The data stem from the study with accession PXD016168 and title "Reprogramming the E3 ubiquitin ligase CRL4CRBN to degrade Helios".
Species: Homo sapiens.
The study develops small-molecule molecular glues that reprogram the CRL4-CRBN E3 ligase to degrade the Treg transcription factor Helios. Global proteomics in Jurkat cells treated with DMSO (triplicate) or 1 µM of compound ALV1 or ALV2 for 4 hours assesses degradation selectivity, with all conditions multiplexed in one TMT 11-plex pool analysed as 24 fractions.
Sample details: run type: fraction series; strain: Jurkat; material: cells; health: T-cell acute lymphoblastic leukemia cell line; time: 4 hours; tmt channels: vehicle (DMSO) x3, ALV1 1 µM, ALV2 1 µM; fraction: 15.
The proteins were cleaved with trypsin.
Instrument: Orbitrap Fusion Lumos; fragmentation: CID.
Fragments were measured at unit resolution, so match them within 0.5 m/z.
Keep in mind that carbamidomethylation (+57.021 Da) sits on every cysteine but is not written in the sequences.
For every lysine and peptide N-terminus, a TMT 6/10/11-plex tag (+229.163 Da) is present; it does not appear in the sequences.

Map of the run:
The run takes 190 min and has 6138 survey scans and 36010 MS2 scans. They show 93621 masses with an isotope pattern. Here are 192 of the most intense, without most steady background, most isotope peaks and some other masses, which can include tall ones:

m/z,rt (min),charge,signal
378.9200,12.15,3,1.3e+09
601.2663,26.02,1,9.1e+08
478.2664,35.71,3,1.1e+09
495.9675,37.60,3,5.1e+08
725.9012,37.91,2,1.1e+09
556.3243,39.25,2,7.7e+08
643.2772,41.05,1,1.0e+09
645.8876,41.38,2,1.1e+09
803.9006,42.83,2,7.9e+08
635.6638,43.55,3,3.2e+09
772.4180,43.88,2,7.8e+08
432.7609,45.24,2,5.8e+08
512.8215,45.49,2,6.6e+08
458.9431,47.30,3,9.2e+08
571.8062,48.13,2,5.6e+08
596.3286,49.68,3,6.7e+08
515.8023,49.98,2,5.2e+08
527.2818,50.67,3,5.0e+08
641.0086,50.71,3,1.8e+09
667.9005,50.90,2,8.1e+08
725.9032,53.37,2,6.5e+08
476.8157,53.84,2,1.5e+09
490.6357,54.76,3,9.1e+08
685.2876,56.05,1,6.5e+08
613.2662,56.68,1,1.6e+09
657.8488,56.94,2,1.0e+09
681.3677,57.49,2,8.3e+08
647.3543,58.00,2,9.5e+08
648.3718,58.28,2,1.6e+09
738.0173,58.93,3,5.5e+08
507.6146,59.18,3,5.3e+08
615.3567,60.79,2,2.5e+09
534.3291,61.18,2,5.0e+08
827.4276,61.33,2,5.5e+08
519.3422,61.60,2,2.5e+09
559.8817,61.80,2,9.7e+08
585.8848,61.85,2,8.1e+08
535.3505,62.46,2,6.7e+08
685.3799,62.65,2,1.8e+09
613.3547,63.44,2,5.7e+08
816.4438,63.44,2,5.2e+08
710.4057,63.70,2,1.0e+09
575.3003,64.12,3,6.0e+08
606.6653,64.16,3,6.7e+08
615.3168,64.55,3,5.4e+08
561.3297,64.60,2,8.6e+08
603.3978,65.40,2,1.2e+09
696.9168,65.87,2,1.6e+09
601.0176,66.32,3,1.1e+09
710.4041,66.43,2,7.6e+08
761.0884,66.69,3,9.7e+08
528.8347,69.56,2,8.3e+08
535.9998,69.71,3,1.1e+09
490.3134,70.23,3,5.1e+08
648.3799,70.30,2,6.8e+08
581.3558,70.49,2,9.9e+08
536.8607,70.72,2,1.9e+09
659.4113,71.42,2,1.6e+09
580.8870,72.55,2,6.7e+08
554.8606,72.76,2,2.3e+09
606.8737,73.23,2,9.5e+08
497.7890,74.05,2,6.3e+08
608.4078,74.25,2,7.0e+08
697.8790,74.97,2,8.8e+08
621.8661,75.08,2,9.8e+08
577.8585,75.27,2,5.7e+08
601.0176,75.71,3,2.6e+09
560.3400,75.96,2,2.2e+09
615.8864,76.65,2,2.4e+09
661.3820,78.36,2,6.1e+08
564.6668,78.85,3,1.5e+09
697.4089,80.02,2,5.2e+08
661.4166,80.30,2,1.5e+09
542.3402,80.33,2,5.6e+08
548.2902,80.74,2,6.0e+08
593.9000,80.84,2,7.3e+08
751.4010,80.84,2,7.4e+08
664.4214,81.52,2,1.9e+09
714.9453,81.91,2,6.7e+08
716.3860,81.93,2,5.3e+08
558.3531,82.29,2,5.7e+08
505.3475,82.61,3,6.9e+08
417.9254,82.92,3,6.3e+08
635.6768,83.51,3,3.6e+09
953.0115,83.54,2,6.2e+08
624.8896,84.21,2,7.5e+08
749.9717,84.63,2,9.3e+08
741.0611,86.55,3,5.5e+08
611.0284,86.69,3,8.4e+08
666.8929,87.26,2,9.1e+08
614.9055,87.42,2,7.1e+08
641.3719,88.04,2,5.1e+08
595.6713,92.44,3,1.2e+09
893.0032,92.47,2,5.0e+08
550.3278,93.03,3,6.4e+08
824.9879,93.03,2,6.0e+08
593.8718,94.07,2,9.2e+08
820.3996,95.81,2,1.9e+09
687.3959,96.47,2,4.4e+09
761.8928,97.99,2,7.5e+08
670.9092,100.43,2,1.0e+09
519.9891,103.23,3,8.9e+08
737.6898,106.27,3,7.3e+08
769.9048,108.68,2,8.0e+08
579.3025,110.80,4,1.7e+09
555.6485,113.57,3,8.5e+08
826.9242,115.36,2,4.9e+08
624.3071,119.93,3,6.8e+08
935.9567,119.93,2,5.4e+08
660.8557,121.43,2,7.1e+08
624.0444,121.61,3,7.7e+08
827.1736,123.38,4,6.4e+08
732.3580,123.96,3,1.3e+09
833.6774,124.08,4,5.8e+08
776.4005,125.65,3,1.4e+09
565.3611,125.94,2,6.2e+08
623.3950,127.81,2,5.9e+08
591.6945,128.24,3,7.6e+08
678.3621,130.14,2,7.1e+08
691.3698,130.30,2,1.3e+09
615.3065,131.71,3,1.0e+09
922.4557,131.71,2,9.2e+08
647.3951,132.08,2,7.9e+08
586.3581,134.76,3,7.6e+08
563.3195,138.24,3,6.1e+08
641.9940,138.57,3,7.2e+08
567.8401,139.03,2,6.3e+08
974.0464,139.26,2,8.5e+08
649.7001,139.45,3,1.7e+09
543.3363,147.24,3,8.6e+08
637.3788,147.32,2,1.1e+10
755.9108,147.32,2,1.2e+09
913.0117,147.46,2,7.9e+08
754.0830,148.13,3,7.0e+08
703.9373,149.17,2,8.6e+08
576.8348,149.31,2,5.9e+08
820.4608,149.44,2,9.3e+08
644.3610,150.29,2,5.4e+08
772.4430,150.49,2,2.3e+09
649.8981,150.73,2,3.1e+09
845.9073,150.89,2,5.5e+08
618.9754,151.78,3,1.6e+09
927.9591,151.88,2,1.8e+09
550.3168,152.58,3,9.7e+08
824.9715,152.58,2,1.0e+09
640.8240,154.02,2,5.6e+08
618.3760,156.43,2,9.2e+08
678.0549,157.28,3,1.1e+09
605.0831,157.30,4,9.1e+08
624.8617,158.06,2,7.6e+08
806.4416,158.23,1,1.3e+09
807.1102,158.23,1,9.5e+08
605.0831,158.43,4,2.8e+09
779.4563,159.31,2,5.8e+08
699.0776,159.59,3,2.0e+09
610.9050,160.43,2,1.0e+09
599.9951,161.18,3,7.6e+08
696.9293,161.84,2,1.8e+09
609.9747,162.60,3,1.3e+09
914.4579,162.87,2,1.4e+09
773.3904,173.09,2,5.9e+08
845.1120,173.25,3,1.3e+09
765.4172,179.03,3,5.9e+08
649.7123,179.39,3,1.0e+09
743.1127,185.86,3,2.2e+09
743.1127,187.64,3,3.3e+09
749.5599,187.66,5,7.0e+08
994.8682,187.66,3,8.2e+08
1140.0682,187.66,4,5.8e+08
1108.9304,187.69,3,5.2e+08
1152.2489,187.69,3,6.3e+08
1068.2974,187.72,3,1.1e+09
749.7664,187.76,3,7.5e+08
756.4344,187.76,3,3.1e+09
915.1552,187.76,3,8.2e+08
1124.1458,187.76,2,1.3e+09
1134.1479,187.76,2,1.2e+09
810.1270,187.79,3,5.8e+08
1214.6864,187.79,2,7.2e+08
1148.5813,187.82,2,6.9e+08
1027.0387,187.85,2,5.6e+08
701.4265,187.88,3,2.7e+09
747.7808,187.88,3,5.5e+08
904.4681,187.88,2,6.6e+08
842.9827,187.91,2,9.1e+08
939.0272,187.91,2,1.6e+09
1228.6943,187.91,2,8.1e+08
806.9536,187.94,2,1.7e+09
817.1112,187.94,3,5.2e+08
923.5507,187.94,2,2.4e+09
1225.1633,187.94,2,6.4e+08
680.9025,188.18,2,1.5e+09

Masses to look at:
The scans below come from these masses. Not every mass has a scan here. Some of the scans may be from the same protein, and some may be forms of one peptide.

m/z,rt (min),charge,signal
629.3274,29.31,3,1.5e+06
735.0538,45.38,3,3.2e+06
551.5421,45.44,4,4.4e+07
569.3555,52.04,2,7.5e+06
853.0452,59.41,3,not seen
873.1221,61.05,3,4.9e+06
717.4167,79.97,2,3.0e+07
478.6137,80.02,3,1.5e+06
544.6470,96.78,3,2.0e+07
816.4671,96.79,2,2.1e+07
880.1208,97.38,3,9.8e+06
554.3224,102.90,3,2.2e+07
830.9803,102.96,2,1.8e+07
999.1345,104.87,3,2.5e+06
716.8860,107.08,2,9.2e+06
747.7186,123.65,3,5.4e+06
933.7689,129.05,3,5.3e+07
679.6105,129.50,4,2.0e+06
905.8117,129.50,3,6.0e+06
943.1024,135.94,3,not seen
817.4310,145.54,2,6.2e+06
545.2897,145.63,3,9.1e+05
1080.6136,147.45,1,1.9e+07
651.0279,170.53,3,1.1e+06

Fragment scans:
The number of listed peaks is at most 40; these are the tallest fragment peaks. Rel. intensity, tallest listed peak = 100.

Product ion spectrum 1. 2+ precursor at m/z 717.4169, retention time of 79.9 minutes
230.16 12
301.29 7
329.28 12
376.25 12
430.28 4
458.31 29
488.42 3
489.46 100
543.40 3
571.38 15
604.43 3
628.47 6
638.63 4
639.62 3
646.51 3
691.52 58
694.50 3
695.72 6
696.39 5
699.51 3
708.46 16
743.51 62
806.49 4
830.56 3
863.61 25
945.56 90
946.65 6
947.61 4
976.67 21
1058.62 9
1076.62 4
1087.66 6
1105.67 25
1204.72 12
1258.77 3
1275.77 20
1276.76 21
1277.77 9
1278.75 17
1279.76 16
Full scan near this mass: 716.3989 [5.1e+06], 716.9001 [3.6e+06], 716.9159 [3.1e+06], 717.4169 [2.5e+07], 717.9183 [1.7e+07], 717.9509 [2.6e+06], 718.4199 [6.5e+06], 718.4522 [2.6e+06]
First choice: VELGDSDLK (confident)
Source protein: Nuclear factor related to kappa-B-binding protein (NFRKB, Q6P4R8)
Interpreted peaks:
a1	301.29
b1	329.28
y1	376.25
a2	430.28
b2	458.31
y2	489.46
a3	543.40
b3	571.38
y3	604.43
b4	628.47
y4	691.52
p-18^2+	708.46
b5	743.51
y5	806.49
b6	830.56
y6	863.61
b7	945.56
b7 M+1	946.65
y7	976.67
b8	1058.62
y8-18	1087.66
y8	1105.67

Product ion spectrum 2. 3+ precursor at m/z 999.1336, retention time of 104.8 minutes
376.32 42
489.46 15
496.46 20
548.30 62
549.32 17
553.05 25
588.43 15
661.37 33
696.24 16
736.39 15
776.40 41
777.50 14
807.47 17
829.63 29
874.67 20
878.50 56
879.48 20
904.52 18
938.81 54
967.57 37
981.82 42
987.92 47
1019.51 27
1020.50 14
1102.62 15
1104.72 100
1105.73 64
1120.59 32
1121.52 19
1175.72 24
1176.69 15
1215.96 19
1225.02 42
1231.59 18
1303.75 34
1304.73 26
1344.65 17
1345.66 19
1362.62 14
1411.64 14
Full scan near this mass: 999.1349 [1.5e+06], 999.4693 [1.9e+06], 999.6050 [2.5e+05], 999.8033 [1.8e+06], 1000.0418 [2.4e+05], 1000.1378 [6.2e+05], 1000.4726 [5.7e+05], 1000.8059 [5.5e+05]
First choice: SNSSMAALIAQSENNQTDQDLGDNSR (confident)
Source protein: Protein AF-10 (MLLT10, P55197)
Interpreted peaks:
y3	376.32
b8^2+	496.46
y5	548.30
y5 M+1	549.32
b9^2+	553.05
b4-17 or b10^2+	588.43
y6	661.37
b5	736.39
y7	776.40
y7 M+1	777.50
b6	807.47
b15^2+	874.67
b7	878.50
b7 M+1	879.48
y8	904.52
b16^2+	938.81
y9	1019.51
y9 M+1	1020.50
b9	1104.72
b9 M+1	1105.73
y10	1120.59
y10 M+1	1121.52
b10	1175.72
b10 M+1	1176.69
b21^2+	1225.02
y11-17	1231.59
b11	1303.75
b11 M+1	1304.73
y12-18	1344.65
y12-17	1345.66
y12	1362.62
b25^2+	1411.64

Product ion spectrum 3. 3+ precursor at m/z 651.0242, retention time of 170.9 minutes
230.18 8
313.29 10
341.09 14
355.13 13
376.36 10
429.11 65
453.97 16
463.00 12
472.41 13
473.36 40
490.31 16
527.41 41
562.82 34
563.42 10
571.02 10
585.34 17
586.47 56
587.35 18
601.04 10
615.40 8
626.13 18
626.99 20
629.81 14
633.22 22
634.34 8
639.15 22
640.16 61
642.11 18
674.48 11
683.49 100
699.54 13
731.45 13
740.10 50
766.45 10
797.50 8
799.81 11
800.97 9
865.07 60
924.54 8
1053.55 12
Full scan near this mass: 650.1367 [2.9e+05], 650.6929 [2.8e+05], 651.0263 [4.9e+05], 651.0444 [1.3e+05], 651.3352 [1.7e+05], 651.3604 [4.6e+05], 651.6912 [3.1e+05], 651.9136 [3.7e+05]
First choice: YPFESAEAQLLN(-nh3)K (likely)
Source protein: Ribonucleoside-diphosphate reductase large subunit (RRM1, P23921), if the peptide is right
Interpreted peaks:
y1	376.36
b6-18^2+	453.97
b6^2+	463.00
b2-18	472.41
y2	473.36
b2	490.31
b7^2+	527.41
b8^2+	562.82
y3	586.47
y3 M+1	587.35
b9^2+	626.99
b10-18^2+	674.48
b10^2+	683.49
y4	699.54
b11^2+	740.10
b4	766.45
b6	924.54
b7	1053.55

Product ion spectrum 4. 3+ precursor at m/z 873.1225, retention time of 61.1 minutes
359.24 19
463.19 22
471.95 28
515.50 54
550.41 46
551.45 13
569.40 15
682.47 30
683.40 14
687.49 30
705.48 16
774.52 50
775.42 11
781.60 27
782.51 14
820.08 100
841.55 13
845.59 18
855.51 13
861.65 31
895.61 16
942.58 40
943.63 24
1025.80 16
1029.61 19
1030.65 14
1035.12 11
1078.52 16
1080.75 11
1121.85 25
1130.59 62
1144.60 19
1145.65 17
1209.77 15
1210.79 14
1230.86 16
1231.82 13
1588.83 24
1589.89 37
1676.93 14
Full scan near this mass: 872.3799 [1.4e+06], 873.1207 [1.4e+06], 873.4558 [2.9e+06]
First choice: EPIIVNGQETYDSPASHSSK (confident)
Source protein: Membrane-associated guanylate kinase, WW and PDZ domain-containing protein 1 (MAGI1, Q96QZ7)
Interpreted peaks:
b1	359.24
y7^2+	471.95
y8^2+	515.50
y3	550.41
y3 M+1	551.45
b3	569.40
b4	682.47
b4 M+1	683.40
y4	687.49
y5	774.52
y5 M+1	775.42
b5	781.60
b5 M+1	782.51
y6	845.59
y14^2+	861.65
b6	895.61
y7	942.58
y7 M+1	943.63
y8	1029.61
y8 M+1	1030.65
b18^2+	1078.52
b8	1080.75
b19^2+	1121.85
y9	1144.60
y9 M+1	1145.65
b9	1209.77
b9 M+1	1210.79
b12	1588.83

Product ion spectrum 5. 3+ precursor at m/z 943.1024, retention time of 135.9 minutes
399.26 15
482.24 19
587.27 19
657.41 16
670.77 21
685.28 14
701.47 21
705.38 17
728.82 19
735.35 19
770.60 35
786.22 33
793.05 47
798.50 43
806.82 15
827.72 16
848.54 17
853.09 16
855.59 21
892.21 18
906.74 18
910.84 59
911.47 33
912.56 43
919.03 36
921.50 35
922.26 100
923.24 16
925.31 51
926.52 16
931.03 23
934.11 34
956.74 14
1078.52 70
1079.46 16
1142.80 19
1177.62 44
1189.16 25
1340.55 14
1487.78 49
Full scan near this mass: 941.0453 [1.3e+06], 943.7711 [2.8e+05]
First choice: IGS(fo)LGLGTGEDDDYVDDFNSTSHR (likely); alternatively IGSLGLGT(fo)GEDDDYVDDFNSTSHR (unlikely)
Positional isomers that this scan does not fully resolve.
Source protein: Centrosomal protein 43 (CEP43, O95684), if the peptide is right
Interpreted peaks, taking the likeliest candidate:
y3	399.26
y8^2+ or y4-18	482.24
y5	587.27
a5	657.41
y11^2+	670.77
y6	701.47
b13-18^2+	735.35
a6	770.60
y13^2+	786.22
b6	798.50
y7	848.54
b7	855.59
b8	956.74
y9	1078.52
y9 M+1	1079.46
b10	1142.80
y10	1177.62
y11	1340.55
b13	1487.78

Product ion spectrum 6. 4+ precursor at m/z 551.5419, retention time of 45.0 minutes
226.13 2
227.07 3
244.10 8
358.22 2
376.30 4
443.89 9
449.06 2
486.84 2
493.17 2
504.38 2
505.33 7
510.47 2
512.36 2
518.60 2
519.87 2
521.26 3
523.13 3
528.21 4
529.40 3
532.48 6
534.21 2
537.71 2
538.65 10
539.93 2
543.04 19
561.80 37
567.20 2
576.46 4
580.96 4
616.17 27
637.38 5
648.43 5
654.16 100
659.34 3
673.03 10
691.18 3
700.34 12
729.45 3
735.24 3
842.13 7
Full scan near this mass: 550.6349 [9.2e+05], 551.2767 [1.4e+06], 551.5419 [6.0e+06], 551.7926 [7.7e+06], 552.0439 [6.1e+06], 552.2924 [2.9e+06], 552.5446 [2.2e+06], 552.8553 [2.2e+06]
First choice: DSLNEAWADLLELLDTR (probable)
Source protein: Spectrin beta chain, non-erythrocytic 2 (SPTBN2, O15020)
Interpreted peaks:
y8^2+	486.84
y4	504.38
b9^2+	616.17
b4	659.34
y11^2+ or b10^2+	673.03

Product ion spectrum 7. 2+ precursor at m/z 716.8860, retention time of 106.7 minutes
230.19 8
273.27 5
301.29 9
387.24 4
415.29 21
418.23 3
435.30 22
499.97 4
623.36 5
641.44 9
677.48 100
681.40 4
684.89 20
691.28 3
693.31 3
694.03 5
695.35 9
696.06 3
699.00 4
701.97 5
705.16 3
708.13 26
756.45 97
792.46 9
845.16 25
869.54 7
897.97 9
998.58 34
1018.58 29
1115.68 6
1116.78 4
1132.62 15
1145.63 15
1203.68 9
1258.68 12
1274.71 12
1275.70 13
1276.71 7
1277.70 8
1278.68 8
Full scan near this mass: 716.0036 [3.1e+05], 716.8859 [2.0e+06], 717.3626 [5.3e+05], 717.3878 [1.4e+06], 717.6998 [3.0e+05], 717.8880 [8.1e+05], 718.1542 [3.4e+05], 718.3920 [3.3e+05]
First choice: ANPEDLEFIR (confident)
Source protein: TBC1 domain family member 25 (TBC1D25, Q3MII6)
Interpreted peaks:
a1	273.27
b1	301.29
a2	387.24
b2	415.29
y3-17	418.23
y3	435.30
b4-18	623.36
b4	641.44
y5	677.48
p-18^2+	708.13
b5	756.45
y6	792.46
b6	869.54
b7	998.58
y8	1018.58
y9-17	1115.68
y9-17 M+1	1116.78
y9	1132.62
b8	1145.63
b9	1258.68

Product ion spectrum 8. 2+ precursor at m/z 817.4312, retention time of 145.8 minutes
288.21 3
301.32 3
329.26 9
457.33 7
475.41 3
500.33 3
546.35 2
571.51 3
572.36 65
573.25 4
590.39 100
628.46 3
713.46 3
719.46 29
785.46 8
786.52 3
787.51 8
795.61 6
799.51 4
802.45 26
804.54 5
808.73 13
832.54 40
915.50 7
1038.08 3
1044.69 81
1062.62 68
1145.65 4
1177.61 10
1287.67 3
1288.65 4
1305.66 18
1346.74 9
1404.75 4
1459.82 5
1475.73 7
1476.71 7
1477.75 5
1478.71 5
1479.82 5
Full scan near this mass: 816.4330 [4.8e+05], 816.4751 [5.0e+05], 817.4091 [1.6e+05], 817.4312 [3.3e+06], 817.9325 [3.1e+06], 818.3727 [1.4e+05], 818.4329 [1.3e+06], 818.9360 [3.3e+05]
First choice: VQDFIPDTWQR (confident)
Source protein: Probable ATP-dependent RNA helicase DDX60 (DDX60, Q8IY21)
Interpreted peaks:
a1	301.32
b1	329.26
b2	457.33
b3	572.36
y4	590.39
b4	719.46
y6-17	785.46
y6-17 M+1	786.52
y6	802.45
a5	804.54
p-18^2+	808.73
b5	832.54
y7	915.50
b7	1044.69
y8	1062.62
b8	1145.65
y9	1177.61
y10-18	1287.67
y10-17	1288.65
y10	1305.66
b10	1459.82

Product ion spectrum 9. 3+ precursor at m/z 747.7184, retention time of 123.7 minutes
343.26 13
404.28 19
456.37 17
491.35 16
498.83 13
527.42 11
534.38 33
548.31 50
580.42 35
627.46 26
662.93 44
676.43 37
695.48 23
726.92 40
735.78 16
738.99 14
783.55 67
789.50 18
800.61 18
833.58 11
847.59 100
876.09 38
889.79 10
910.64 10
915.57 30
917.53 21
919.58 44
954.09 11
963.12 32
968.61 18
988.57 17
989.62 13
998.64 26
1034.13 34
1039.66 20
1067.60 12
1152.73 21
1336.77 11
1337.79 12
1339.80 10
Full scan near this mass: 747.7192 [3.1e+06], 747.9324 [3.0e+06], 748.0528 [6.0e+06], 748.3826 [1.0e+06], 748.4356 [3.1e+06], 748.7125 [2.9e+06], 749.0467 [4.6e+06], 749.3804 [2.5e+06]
First choice: HMQAVAEAWAQLQGSSAAR (confident)
Source protein: Spectrin beta chain, non-erythrocytic 2 (SPTBN2, O15020)
Interpreted peaks:
y4	404.28
y5	491.35
b7^2+	498.83
b8^2+	534.38
y6	548.31
b9^2+	627.46
b10^2+	662.93
y7	676.43
b11^2+	726.92
b12^2+	783.55
y8	789.50
b13^2+	847.59
b14^2+	876.09
b15-18^2+	910.64
y9	917.53
b15^2+	919.58
b16-18^2+	954.09
b16^2+	963.12
a7	968.61
y10	988.57
y10 M+1	989.62
b17^2+	998.64
b18^2+	1034.13
b8	1067.60

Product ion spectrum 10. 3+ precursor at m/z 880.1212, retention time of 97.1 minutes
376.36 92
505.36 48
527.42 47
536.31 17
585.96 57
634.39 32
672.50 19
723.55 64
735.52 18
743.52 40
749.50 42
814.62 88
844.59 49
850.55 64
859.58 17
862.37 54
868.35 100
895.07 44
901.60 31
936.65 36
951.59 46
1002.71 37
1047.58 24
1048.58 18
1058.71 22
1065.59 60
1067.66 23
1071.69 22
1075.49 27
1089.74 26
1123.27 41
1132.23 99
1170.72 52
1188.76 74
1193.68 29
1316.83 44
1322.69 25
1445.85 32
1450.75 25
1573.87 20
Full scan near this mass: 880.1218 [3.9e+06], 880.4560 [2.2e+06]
First choice: LSELAASTSVQEQNTTDEEK (confident)
Source protein: Protein CLEC16A (CLEC16A, Q2KHT3)
Interpreted peaks:
y1	376.36
y2	505.36
b10-18^2+	585.96
y3	634.39
b4	672.50
b12^2+	723.55
b5	743.52
y4	749.50
b6	814.62
b14^2+	844.59
y5	850.55
b15^2+	895.07
b7	901.60
b16-18^2+	936.65
y6	951.59
b8	1002.71
y7-18	1047.58
b18-18^2+	1058.71
y7	1065.59
b18^2+	1067.66
b9-18	1071.69
b9	1089.74
b19-18^2+	1123.27
b19^2+	1132.23
b10	1188.76
y8	1193.68
b11	1316.83
y9	1322.69
b12	1445.85
y10	1450.75
b13	1573.87

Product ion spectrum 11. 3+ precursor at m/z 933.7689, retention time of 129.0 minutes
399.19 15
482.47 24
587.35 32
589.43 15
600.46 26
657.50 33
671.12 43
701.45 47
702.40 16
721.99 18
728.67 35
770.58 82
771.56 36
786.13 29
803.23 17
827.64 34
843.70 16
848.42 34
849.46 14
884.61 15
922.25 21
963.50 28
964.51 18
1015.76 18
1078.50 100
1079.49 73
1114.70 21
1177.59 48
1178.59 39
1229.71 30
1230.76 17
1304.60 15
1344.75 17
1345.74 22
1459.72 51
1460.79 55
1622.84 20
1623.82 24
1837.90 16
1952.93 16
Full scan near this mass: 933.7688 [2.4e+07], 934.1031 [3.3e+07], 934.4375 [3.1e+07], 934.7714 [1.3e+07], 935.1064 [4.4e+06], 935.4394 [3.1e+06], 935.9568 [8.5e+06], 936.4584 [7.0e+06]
First choice: IGSLGLGTGEDDDYVDDFNSTSHR (confident)
Source protein: Centrosomal protein 43 (CEP43, O95684)
Interpreted peaks:
y3	399.19
y8^2+	482.47
y5	587.35
y10^2+	589.43
b4	600.46
b5	657.50
y11^2+	671.12
y6	701.45
y6 M+1	702.40
y12^2+	728.67
b6	770.58
b6 M+1	771.56
y13^2+	786.13
b14-18^2+	803.23
b7	827.64
y14^2+	843.70
y7	848.42
y7 M+1	849.46
y8	963.50
y8 M+1	964.51
y18^2+	1015.76
y9	1078.50
y9 M+1	1079.49
b10	1114.70
y10	1177.59
y10 M+1	1178.59
b11	1229.71
b11 M+1	1230.76
b12	1344.75
b13	1459.72
b13 M+1	1460.79
b14	1622.84
b14 M+1	1623.82

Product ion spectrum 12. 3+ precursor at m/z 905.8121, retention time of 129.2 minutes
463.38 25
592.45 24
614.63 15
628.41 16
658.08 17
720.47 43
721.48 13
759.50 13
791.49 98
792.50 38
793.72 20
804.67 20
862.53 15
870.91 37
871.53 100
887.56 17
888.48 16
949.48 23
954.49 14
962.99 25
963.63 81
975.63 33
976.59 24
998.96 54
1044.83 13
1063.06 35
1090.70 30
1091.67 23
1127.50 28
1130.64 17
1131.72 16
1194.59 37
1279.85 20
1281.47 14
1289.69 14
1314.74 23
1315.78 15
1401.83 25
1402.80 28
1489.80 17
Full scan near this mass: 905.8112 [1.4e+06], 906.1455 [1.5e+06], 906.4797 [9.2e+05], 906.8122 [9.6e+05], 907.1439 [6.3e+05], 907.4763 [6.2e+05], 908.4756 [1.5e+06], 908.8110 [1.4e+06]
First choice: VWIMQNETGISHDAIAQESK (confident)
Source protein: Zinc finger CCCH domain-containing protein 7A (ZC3H7A, Q8IWR0)
Interpreted peaks:
y2	463.38
y3	592.45
y9^2+	614.63
b3	628.41
y10^2+	658.08
y4	720.47
y4 M+1	721.48
b4	759.50
y5	791.49
y5 M+1	792.50
b12-18^2+	804.67
b13^2+	870.91
b5	887.56
b15^2+	962.99
y7	975.63
y7 M+1	976.59
b16^2+	998.96
y17^2+	1044.83
y8	1090.70
y8 M+1	1091.67
b18^2+	1127.50
b7	1130.64
y19^2+	1194.59
y10	1314.74
y10 M+1	1315.78
b10	1401.83

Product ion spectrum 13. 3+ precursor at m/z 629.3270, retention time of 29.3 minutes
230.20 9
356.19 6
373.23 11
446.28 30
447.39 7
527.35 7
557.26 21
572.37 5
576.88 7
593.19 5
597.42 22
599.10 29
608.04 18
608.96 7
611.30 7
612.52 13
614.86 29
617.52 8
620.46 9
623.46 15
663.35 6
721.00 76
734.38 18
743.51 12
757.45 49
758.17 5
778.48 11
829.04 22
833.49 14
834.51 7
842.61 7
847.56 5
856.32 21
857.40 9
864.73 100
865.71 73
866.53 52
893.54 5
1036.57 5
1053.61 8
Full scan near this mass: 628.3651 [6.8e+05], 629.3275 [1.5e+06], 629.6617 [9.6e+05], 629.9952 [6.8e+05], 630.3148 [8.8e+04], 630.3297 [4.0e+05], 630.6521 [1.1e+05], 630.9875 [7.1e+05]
First choice: TDGCAVCYKPTR (confident)
Source protein: Protein angel homolog 1 (ANGEL1, Q9UNK9)
Interpreted peaks:
y3-17	356.19
y3	373.23
b2	446.28
y6^2+	527.35
y7^2+	576.88
y8^2+	612.52
p-18^3+	623.46
b4	663.35
y10^2+	721.00
b5	734.38
b9^2+	757.45
y11^2+	778.48
b6	833.49
b6 M+1	834.51
b11-18^2+	847.56
b11^2+	856.32
y5	893.54
y6-17	1036.57
y6	1053.61

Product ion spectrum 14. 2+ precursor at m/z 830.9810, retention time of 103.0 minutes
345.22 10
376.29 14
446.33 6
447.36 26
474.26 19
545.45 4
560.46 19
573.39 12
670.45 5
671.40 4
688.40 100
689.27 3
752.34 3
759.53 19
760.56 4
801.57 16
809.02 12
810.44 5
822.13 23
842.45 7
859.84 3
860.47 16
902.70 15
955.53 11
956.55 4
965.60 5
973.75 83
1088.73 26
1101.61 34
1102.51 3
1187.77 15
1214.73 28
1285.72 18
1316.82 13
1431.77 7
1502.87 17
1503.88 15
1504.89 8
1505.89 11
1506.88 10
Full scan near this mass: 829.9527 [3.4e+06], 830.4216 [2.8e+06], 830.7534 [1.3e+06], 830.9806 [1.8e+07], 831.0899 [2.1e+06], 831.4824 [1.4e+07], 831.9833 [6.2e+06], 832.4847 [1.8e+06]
First choice: DEVDATLQIAK (confident)
Source protein: Sister chromatid cohesion protein DCC1 (DSCC1, Q9BVC3)
Interpreted peaks:
b1	345.22
y1	376.29
a2	446.33
y2	447.36
b2	474.26
a3	545.45
y3	560.46
b3	573.39
b4	688.40
b4 M+1	689.27
b5	759.53
b5 M+1	760.56
y5	801.57
p-18^2+	822.13
b6-18	842.45
b6	860.47
y6	902.70
b7-18	955.53
y7	973.75
y8	1088.73
b8	1101.61
b8 M+1	1102.51
y9	1187.77
b9	1214.73
b10	1285.72
y10	1316.82

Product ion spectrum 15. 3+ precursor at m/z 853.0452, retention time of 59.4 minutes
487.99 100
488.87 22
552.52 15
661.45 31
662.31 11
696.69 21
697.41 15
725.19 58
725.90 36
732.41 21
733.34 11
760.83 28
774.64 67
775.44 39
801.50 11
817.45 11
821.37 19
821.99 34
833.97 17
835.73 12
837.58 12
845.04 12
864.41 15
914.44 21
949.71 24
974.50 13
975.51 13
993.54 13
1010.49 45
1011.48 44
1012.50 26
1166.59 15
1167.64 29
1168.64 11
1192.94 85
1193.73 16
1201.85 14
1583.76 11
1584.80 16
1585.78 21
First choice: RECPSDECGAGVFMASHFDR (probable)
Source protein: Ubiquitin-ribosomal protein eS31 fusion protein (RPS27A, P62979)
Interpreted peaks:
b6^2+	487.99
b7^2+	552.52
y5	661.45
y5 M+1	662.31
b10^2+	696.69
b11^2+	725.19
y6	732.41
y6 M+1	733.34
b12^2+	774.64
b6	974.50
y8-17	993.54
y8	1010.49
y10	1166.59
y14	1583.76

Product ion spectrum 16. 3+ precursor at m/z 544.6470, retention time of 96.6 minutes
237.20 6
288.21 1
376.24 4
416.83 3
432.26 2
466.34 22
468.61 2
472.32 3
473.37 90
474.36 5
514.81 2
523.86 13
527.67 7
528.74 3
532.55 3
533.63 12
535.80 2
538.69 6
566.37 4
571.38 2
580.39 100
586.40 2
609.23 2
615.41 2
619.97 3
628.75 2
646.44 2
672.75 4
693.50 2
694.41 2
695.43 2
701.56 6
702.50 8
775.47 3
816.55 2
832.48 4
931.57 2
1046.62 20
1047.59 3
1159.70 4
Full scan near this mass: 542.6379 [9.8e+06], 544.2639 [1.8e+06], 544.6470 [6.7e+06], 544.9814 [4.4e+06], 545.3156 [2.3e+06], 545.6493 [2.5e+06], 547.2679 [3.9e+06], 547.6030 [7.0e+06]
First choice: SDITEGVDIPK (confident)
Source protein: Integrator complex subunit 12 (INTS12, Q96CB8)
Interpreted peaks:
y2^2+	237.20
y1	376.24
b6^2+	416.83
b2	432.26
b7^2+	466.34
y2	473.37
y2 M+1	474.36
b8^2+	523.86
p-18^3+	538.69
b9^2+	580.39
y3	586.40
b10-18^2+	619.97
b4	646.44
y4	701.56
b5	775.47
b6	832.48
b7	931.57
b8	1046.62
b8 M+1	1047.59
b9	1159.70

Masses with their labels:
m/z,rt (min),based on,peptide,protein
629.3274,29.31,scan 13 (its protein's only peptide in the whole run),TDGCAVCYKPTR,ANGEL1 (rests on one peptide)
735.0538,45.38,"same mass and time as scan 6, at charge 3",DSLNEAWADLLELLDTR,SPTBN2
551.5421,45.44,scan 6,DSLNEAWADLLELLDTR,SPTBN2
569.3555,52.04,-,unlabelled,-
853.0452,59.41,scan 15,RECPSDECGAGVFMASHFDR,RPS27A
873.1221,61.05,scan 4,EPIIVNGQETYDSPASHSSK,MAGI1
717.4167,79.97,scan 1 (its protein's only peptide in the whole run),VELGDSDLK,NFRKB (rests on one peptide)
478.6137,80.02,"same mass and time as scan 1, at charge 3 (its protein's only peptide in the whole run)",VELGDSDLK,NFRKB (rests on one peptide)
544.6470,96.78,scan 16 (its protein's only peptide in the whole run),SDITEGVDIPK,INTS12 (rests on one peptide)
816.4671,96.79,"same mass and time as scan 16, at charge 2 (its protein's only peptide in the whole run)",SDITEGVDIPK,INTS12 (rests on one peptide)
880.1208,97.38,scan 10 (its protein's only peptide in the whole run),LSELAASTSVQEQNTTDEEK,CLEC16A (rests on one peptide)
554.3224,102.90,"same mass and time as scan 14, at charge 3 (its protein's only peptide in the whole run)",DEVDATLQIAK,DSCC1 (rests on one peptide)
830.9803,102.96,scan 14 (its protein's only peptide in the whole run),DEVDATLQIAK,DSCC1 (rests on one peptide)
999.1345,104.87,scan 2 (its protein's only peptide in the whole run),SNSSMAALIAQSENNQTDQDLGDNSR,MLLT10 (rests on one peptide)
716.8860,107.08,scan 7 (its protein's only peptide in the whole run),ANPEDLEFIR,TBC1D25 (rests on one peptide)
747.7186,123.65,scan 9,HMQAVAEAWAQLQGSSAAR,SPTBN2
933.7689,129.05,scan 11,IGSLGLGTGEDDDYVDDFNSTSHR,CEP43
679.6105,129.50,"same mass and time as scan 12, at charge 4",VWIMQNETGISHDAIAQESK,ZC3H7A
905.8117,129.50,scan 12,VWIMQNETGISHDAIAQESK,ZC3H7A
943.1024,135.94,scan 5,IGS(fo)LGLGTGEDDDYVDDFNSTSHR (uncertain),"CEP43, if the peptide is right"
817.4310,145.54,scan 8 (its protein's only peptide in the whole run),VQDFIPDTWQR,DDX60 (rests on one peptide)
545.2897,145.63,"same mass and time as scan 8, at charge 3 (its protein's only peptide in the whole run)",VQDFIPDTWQR,DDX60 (rests on one peptide)
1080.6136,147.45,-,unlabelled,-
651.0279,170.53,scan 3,YPFESAEAQLLN(-nh3)K (uncertain),"RRM1, if the peptide is right"

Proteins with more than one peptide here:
- Scans 6 and 9: 2 peptides of Spectrin beta chain, non-erythrocytic 2 (SPTBN2, O15020). These scans cover residues 1777-1793 and 1881-1899 of its 2390 residues.